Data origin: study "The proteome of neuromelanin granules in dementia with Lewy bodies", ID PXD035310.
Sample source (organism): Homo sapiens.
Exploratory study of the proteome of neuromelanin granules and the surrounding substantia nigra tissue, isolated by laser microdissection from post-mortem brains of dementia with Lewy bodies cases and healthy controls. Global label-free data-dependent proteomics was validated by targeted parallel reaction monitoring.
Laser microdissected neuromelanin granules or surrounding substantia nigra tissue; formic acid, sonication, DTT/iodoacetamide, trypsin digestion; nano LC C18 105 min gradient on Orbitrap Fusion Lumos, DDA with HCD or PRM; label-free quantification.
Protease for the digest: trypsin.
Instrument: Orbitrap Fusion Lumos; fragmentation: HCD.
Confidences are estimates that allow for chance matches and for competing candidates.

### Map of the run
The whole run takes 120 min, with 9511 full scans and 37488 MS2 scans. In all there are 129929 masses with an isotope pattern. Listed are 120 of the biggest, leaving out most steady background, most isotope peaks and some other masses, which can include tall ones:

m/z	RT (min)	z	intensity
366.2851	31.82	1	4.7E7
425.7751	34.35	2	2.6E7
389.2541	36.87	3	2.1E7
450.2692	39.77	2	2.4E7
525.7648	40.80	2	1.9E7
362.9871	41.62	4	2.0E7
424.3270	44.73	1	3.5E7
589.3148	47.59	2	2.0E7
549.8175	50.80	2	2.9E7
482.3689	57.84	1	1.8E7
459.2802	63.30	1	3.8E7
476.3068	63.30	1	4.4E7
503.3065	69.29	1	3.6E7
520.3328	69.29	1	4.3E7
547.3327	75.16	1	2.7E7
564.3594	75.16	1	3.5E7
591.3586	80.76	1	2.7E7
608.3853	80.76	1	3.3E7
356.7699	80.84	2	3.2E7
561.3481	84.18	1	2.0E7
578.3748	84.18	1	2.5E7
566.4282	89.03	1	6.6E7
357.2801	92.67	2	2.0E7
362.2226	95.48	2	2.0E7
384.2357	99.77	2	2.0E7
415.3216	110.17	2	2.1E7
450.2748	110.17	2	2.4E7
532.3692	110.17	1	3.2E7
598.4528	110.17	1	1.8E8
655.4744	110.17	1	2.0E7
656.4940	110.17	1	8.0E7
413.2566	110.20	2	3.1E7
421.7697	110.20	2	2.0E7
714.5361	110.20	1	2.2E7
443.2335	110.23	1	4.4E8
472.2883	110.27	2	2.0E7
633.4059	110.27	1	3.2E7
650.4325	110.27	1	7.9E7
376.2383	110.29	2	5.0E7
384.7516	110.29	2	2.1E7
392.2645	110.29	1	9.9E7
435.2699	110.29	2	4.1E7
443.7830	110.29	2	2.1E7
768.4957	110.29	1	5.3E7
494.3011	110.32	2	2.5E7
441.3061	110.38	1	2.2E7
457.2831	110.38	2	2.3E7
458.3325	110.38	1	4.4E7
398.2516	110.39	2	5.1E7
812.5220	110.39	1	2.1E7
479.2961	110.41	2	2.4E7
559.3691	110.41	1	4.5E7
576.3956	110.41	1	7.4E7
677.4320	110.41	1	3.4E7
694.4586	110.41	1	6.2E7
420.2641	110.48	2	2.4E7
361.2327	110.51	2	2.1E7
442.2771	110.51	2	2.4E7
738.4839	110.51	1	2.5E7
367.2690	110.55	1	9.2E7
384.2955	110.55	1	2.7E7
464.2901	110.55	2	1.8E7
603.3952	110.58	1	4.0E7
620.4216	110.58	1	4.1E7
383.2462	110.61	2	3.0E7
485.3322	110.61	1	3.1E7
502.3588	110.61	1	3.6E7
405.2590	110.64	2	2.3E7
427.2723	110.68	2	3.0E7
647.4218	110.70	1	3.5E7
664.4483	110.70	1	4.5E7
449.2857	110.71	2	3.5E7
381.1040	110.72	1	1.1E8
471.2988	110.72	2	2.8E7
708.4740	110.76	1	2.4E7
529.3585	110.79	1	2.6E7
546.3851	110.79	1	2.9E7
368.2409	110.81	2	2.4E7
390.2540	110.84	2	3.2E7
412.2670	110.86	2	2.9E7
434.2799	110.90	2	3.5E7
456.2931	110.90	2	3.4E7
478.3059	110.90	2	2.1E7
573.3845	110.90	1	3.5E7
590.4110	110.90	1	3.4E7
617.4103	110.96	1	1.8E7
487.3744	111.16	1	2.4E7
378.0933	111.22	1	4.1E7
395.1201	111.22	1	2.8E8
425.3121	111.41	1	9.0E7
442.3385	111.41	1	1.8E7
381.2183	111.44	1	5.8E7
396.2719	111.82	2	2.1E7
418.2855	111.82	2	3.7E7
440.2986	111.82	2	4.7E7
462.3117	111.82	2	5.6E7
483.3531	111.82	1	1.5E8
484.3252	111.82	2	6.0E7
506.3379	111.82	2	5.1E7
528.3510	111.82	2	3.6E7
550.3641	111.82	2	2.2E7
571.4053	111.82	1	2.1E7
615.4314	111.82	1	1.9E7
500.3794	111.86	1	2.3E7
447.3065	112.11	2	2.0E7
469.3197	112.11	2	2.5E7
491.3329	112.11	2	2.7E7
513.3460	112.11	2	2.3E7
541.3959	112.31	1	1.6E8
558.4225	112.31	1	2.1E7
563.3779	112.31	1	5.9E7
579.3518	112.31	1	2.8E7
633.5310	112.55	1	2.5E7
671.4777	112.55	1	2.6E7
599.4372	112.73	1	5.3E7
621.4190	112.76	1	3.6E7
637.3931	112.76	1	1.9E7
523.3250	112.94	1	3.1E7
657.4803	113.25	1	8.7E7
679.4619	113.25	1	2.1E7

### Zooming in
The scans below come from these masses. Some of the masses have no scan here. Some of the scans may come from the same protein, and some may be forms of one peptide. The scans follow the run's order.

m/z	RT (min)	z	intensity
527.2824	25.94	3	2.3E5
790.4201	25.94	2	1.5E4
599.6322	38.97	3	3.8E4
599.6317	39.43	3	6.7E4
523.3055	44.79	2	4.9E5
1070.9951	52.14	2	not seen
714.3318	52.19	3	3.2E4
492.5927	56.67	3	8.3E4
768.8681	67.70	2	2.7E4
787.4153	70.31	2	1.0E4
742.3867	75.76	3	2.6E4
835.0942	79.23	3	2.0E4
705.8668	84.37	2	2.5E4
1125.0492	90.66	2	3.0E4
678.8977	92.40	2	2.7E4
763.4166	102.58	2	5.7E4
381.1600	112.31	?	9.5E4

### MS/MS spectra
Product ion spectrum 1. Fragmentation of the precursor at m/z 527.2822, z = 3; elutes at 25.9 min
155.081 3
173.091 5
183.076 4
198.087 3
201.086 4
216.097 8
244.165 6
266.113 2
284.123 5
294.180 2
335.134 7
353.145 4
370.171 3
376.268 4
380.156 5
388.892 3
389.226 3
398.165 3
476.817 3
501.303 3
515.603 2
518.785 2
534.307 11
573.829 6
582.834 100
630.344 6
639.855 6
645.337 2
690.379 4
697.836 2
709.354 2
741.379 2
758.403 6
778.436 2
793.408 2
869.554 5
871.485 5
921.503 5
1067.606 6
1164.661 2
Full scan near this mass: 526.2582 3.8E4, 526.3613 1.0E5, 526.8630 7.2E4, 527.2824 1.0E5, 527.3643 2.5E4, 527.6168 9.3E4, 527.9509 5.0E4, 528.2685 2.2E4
Ions assigned:
244.17: y2
501.30: y4
630.34: y5
758.40: y6
871.49: y7
1067.61: y9
534.31: y9++
1164.66: y10
582.83: y10++
639.86: y11++
690.38: y12++
201.09: b2
709.35: b7
741.38: y6-NH3
573.83: y10-H2O++
183.08: b2-H2O
284.12: b3-H2O
398.17: b4-H2O
173.09: a2
198.09: int(TN-H2O)
216.10: int(TN)
294.18: int(PPV)
Likeliest peptide: EATNPPVIQEEKPK
Confidence: 99%
Also possible: -
Protein: Protein disulfide-isomerase A3 (PDIA3, P30101)

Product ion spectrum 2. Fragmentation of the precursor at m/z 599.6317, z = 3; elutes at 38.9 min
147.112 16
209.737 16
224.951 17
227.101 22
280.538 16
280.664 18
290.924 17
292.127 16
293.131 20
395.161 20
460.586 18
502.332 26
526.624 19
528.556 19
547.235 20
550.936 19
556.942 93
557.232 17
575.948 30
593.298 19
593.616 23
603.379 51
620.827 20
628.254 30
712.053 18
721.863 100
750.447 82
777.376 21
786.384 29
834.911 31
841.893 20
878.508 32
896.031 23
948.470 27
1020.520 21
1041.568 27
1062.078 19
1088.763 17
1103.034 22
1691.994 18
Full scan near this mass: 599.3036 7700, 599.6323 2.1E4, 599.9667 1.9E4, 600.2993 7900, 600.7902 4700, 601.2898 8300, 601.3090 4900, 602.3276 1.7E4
Ions assigned:
147.11: y1
502.33: y4
603.38: y5
750.45: y6
878.51: y7
1041.57: y8
721.86: y12++
786.38: y13++
834.91: y14++
556.94: y14+++
575.95: y15+++
628.25: b7
777.38: y13-H2O++
227.10: int(PE)
292.13: int(QY)
Likeliest peptide: AGPESDAQYQFTGIK[Carbamidomethyl]K
Confidence: 70%
Also possible: -
Protein: ATP synthase F(0) complex subunit k, mitochondrial (ATP5MK, Q96IX5), if the peptide is right

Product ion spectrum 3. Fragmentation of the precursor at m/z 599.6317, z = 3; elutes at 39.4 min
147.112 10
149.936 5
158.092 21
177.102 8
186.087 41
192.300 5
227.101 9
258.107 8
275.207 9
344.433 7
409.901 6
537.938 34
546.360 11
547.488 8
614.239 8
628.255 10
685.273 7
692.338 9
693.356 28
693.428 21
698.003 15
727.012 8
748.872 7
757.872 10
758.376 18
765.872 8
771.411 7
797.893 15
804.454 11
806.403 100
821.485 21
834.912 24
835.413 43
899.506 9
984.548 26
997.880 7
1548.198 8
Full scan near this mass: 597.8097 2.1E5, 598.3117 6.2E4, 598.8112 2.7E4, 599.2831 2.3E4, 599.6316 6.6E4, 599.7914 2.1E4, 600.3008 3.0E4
Ions assigned:
147.11: y1
275.21: y2
546.36: y5
693.43: y6
821.49: y7
984.55: y8
693.36: y12++
757.87: y13++
806.40: y14++
537.94: y14+++
834.91: y15++
186.09: b2
614.24: b6
685.27: b7
804.45: y7-NH3
748.87: y13-H2O++
797.89: y14-NH3++
158.09: a2
227.10: int(PE)
628.26: int(PESDAQ)
835.41: y15++ iso1
Likeliest peptide: [Carbamidomethyl]-AGPESDAQYQFTGIKK
Confidence: 90%
Also possible: -
Protein: ATP synthase F(0) complex subunit k, mitochondrial (ATP5MK, Q96IX5)

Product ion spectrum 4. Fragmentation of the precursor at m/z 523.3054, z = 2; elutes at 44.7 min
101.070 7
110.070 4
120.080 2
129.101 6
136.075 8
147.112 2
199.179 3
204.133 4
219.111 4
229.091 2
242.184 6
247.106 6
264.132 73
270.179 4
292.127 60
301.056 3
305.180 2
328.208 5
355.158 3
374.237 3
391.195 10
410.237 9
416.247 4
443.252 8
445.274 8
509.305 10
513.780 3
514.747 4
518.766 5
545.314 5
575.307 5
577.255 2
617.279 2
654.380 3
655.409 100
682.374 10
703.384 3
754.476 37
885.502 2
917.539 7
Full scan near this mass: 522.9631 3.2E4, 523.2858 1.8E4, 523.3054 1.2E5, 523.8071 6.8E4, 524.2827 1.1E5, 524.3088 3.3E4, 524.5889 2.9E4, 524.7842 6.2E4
Ions assigned:
147.11: y1
374.24: y3
445.27: y4
655.41: y6
328.21: y6++
754.48: y7
917.54: y8
292.13: b2
391.20: b3
129.10: y1-H2O
101.07: a1
264.13: a2
410.24: int(PIAQ)
509.31: int(PIAQV)
136.08: imm Y
Likeliest peptide: [Carbamidomethyl]-AYVPIAQVK
Confidence: 80%
Also possible: -
Protein: Transmembrane glycoprotein NMB (GPNMB, Q14956), if the peptide is right

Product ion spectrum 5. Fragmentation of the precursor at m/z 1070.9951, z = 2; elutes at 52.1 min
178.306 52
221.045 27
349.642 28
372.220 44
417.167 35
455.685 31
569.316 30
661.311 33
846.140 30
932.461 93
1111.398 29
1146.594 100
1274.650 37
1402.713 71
Ions assigned:
372.22: y3
661.31: y6
932.46: y9
1146.59: y11
1274.65: y12
1402.71: y13
Likeliest peptide: SYEC[Carbamidomethyl]QAQQTISLASSDPQK
Confidence: 90%
Also possible: -
Protein: Lysosome-associated membrane glycoprotein 5 (LAMP5, Q9UJQ1)

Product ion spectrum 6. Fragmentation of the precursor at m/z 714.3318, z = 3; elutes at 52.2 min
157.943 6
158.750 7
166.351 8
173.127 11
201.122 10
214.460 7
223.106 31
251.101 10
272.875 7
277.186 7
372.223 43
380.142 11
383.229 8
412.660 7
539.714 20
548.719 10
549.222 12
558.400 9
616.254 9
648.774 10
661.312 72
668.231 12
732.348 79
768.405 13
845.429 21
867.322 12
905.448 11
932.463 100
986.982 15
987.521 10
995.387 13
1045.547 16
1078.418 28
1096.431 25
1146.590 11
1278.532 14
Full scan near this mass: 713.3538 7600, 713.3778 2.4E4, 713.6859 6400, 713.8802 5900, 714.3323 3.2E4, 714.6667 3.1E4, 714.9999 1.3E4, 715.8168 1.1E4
The same neutral mass as scan 5, at another charge and at about the same time. Recurring here: that scan's y3, y6, y9 and y11.
Ions assigned:
372.22: y3
661.31: y6
732.35: y7
845.43: y8
932.46: y9
1045.55: y10
1146.59: y11
251.10: b2
380.14: b3
668.23: b5
867.32: b7
995.39: b8
1096.43: b9
1078.42: b9-H2O
1278.53: b11-H2O
223.11: a2
173.13: int(IS-CO)
201.12: int(IS)
Likeliest peptide: SYEC[Carbamidomethyl]QAQQTISLASSDPQK
Confidence: 99%
Also possible: -
Protein: Lysosome-associated membrane glycoprotein 5 (LAMP5, Q9UJQ1)

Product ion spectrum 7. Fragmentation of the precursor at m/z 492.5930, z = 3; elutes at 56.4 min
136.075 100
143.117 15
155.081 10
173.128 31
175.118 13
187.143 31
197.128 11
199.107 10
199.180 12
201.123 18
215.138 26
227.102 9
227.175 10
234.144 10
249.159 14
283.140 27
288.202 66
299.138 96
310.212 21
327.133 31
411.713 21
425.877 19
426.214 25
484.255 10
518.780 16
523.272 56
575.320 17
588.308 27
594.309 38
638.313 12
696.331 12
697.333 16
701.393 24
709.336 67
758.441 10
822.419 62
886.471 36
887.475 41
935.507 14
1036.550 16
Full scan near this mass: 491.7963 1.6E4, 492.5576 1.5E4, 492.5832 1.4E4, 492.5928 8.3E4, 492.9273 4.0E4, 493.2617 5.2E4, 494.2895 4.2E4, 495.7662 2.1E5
Ions assigned:
175.12: y1
523.27: y4
594.31: y5
709.34: y6
822.42: y7
411.71: y7++
935.51: y8
1036.55: y9
518.78: y9++
575.32: y10++
327.13: b2
299.14: a2
155.08: int(PG)
187.14: int(IT-CO)
197.13: int(IT-H2O)
199.18: int(II-CO)
215.14: int(IT)
227.18: int(II)
136.08: imm Y
Likeliest peptide: YYITIIDAPGH[Carbamidomethyl]R
Confidence: 75%
Also possible: -
Protein: Elongation factor 1-alpha 2 (EEF1A2, Q05639), if the peptide is right

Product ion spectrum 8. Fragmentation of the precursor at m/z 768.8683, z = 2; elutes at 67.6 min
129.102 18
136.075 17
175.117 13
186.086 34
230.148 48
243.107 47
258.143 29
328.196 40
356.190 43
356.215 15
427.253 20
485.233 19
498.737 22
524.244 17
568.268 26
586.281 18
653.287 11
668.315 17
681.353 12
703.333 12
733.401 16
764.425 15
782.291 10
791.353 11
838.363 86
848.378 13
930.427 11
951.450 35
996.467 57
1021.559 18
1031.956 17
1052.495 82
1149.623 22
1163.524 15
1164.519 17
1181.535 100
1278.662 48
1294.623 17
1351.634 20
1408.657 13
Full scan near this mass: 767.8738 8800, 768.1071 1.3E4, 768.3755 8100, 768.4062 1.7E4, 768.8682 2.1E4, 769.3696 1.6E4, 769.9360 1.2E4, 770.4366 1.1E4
Ions assigned:
175.12: y1
524.24: y4
653.29: y5
838.36: y7
951.45: y8
1052.50: y9
1181.54: y10
1294.62: y11
1351.63: y12
1408.66: y13
186.09: b2
243.11: b3
356.19: b4
485.23: b5
586.28: b6
1163.52: y10-H2O
1164.52: y10-NH3
568.27: b6-H2O
681.35: b7-H2O
996.47: b10-NH3
328.20: a4
Likeliest peptide: [Carbamidomethyl]-AGGIETIANEFSDR
Confidence: 90%
Also possible: -
Protein: Heat shock protein 105 kDa (HSPH1, Q92598)

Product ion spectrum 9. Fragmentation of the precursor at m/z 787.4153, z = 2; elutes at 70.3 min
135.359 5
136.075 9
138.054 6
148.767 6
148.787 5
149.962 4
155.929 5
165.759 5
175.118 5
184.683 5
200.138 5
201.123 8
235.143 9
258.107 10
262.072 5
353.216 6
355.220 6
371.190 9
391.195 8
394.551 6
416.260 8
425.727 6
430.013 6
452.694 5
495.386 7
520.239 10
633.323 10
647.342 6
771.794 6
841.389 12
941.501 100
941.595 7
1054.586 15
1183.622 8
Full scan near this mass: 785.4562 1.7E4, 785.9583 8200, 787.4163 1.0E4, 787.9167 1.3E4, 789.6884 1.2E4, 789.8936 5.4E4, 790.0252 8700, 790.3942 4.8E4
Ions assigned:
175.12: y1
416.26: y4
941.50: y9
1054.59: y10
1183.62: y11
391.20: b3
520.24: b4
633.32: b5
647.34: y12-H2O++
235.14: a2
258.11: int(QE)
371.19: int(QEL)
136.08: imm Y
Likeliest peptide: YVQELPLEADGALR
Confidence: 90%
Also possible: -
Protein: von Willebrand factor A domain-containing protein 5A (VWA5A, O00534)

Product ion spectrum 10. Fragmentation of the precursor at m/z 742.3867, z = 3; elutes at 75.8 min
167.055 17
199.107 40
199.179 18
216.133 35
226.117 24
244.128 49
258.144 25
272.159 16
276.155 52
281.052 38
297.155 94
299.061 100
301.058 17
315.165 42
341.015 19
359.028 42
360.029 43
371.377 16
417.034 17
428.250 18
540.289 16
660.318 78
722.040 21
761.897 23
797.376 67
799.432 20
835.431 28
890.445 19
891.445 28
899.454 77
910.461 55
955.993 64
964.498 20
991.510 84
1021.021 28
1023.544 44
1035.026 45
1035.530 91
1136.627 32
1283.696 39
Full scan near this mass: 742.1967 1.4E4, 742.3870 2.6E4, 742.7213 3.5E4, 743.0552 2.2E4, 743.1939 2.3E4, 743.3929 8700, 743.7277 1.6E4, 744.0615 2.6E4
Ions assigned:
276.16: y2
660.32: y6
797.38: y7
910.46: y8
1023.54: y9
1136.63: y10
1283.70: y11
899.45: y15++
955.99: y16++
991.51: y17++
1035.03: y18++
244.13: b2
315.17: b3
428.25: b4
258.14: y2-H2O
761.90: y13-NH3++
890.45: y15-H2O++
226.12: b2-H2O
297.16: b3-H2O
216.13: a2
199.11: int(PT)
272.16: int(SAL)
1035.53: y18++ iso1
Likeliest peptide: [Carbamidomethyl]-VSALEEQQFLIIHPTADEK
Confidence: 85%
Also possible: -
Protein: A-type potassium channel modulatory protein DPP6 (DPP6, P42658)

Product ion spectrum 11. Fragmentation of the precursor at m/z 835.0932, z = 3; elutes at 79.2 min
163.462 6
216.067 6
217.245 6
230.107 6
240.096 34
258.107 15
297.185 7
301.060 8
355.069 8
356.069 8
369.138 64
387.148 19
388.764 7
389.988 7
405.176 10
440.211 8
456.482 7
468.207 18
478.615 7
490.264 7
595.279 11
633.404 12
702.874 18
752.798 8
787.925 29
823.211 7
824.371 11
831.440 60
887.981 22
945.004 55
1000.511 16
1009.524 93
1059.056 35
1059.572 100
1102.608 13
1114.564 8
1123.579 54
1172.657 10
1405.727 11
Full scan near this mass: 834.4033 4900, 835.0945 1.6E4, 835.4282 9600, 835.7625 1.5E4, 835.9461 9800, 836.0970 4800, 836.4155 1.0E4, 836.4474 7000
Ions assigned:
633.40: y5
1102.61: y9
702.87: y12++
787.93: y14++
831.44: y15++
887.98: y16++
945.00: y17++
1009.52: y18++
1059.06: y19++
1123.58: y20++
258.11: b2
387.15: b3
1000.51: y18-H2O++
1114.56: y20-H2O++
240.10: b2-H2O
369.14: b3-H2O
468.21: b4-H2O
824.37: b7-H2O
Likeliest peptide: EQEVENLSGLSTNPEKDIFVVR
Confidence: 90%
Also possible: -
Protein: Lysosome-associated membrane glycoprotein 5 (LAMP5, Q9UJQ1)

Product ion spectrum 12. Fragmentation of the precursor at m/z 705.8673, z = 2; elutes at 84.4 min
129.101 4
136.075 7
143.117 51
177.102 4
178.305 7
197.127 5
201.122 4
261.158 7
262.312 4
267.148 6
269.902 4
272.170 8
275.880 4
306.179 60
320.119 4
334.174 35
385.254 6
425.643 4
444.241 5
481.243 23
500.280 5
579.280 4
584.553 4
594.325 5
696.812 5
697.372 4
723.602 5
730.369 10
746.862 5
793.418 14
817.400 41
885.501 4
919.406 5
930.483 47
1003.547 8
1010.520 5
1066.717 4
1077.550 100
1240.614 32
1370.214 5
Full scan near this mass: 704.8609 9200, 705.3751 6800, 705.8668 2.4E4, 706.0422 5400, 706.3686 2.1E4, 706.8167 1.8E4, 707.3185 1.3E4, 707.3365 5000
Ions assigned:
272.17: y2
385.25: y3
500.28: y4
730.37: y6
817.40: y7
930.48: y8
1077.55: y9
1240.61: y10
334.17: b2
481.24: b3
594.33: b4
143.12: a1
306.18: a2
201.12: int(LS)
261.16: int(FL)
136.08: imm Y
Likeliest peptide: [Carbamidomethyl]-IYFLSTEDLPR
Confidence: 80%
Also possible: -
Protein: A-type potassium channel modulatory protein DPP6 (DPP6, P42658), if the peptide is right

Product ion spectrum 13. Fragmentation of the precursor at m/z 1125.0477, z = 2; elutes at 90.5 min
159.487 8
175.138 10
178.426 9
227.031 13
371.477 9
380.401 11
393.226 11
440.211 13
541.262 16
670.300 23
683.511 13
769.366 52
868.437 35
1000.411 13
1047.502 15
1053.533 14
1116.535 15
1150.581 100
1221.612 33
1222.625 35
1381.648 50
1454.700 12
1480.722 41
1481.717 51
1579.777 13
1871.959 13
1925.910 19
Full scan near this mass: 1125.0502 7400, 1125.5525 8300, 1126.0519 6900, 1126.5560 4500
Ions assigned:
393.23: y3
1053.53: y9
1150.58: y10
1221.61: y11
1381.65: y12
1480.72: y13
1579.78: y14
440.21: b4
541.26: b5
670.30: b6
769.37: b7
868.44: b8
1116.54: parent-NH3++
1222.63: y11 iso1
1481.72: y13 iso1
Likeliest peptide: [Carbamidomethyl]-VPADTEVVC[Carbamidomethyl]APPTAYIDFAR
Confidence: 40%
Also possible: -
Protein: Triosephosphate isomerase (TPI1, P60174), if the peptide is right

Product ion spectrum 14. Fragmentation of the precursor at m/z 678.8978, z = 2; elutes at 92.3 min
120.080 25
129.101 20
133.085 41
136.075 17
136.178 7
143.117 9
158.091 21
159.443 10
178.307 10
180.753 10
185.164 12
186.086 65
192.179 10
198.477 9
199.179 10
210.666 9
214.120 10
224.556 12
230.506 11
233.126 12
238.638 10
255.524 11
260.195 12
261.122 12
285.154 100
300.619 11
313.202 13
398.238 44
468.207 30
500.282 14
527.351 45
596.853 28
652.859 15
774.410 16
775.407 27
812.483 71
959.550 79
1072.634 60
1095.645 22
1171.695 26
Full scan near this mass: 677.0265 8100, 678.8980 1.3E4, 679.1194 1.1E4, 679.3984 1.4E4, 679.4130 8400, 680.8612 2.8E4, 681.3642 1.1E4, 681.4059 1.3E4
Ions assigned:
260.20: y2
527.35: y5
812.48: y8
959.55: y9
1072.63: y10
1171.70: y11
186.09: b2
285.15: b3
398.24: b4
129.10: y1-H2O
158.09: a2
120.08: imm F
Likeliest peptide: [Carbamidomethyl]-GAVLFGLDPAVIK
Confidence: 75%
Also possible: -
Protein: Heat shock 70 kDa protein 12A (HSPA12A, O43301), if the peptide is right

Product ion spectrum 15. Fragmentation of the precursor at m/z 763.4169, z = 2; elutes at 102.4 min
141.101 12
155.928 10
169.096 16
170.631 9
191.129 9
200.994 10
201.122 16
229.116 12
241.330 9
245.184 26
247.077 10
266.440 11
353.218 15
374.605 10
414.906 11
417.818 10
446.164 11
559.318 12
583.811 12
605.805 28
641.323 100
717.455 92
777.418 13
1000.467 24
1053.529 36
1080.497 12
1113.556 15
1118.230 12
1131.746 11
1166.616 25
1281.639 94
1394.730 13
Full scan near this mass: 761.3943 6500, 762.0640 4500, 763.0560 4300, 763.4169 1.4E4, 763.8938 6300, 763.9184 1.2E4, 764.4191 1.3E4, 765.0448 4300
Ions assigned:
245.18: y2
169.10: b2
353.22: b4
777.42: b8
1053.53: b10
1166.62: b11
583.81: b11++
1281.64: b12
641.32: b12++
1394.73: b13
141.10: a2
201.12: int(SI)
229.12: int(LD)
Likeliest peptide: APIASIHSFELDLL
Confidence: 99%
Also possible: -
Protein: Protein AF1q (MLLT11, Q13015)

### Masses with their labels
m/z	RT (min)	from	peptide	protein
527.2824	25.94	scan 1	EATNPPVIQEEKPK	PDIA3
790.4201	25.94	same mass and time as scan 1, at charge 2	EATNPPVIQEEKPK	PDIA3
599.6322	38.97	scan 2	AGPESDAQYQFTGIK[Carbamidomethyl]K (uncertain)	ATP5MK, if the peptide is right
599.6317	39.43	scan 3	[Carbamidomethyl]-AGPESDAQYQFTGIKK	ATP5MK
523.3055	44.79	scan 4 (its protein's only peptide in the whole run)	[Carbamidomethyl]-AYVPIAQVK (uncertain)	GPNMB, if the peptide is right (rests on one peptide)
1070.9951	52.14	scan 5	SYEC[Carbamidomethyl]QAQQTISLASSDPQK	LAMP5
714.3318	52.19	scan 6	SYEC[Carbamidomethyl]QAQQTISLASSDPQK	LAMP5
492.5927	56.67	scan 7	YYITIIDAPGH[Carbamidomethyl]R (uncertain)	EEF1A2, if the peptide is right
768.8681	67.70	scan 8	[Carbamidomethyl]-AGGIETIANEFSDR	HSPH1
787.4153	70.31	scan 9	YVQELPLEADGALR	VWA5A
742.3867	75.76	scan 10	[Carbamidomethyl]-VSALEEQQFLIIHPTADEK	DPP6
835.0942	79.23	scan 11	EQEVENLSGLSTNPEKDIFVVR	LAMP5
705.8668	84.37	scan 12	[Carbamidomethyl]-IYFLSTEDLPR (uncertain)	DPP6, if the peptide is right
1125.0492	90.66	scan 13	[Carbamidomethyl]-VPADTEVVC[Carbamidomethyl]APPTAYIDFAR (only a guess)	TPI1, if the peptide is right
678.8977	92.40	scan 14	[Carbamidomethyl]-GAVLFGLDPAVIK (uncertain)	HSPA12A, if the peptide is right
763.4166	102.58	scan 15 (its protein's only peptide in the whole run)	APIASIHSFELDLL	MLLT11 (rests on one peptide)
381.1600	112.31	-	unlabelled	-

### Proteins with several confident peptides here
- Scans 5, 6 and 11: 2 peptides of Lysosome-associated membrane glycoprotein 5 (LAMP5, Q9UJQ1). These scans cover residues 30-51 and 179-197 of its 280 residues.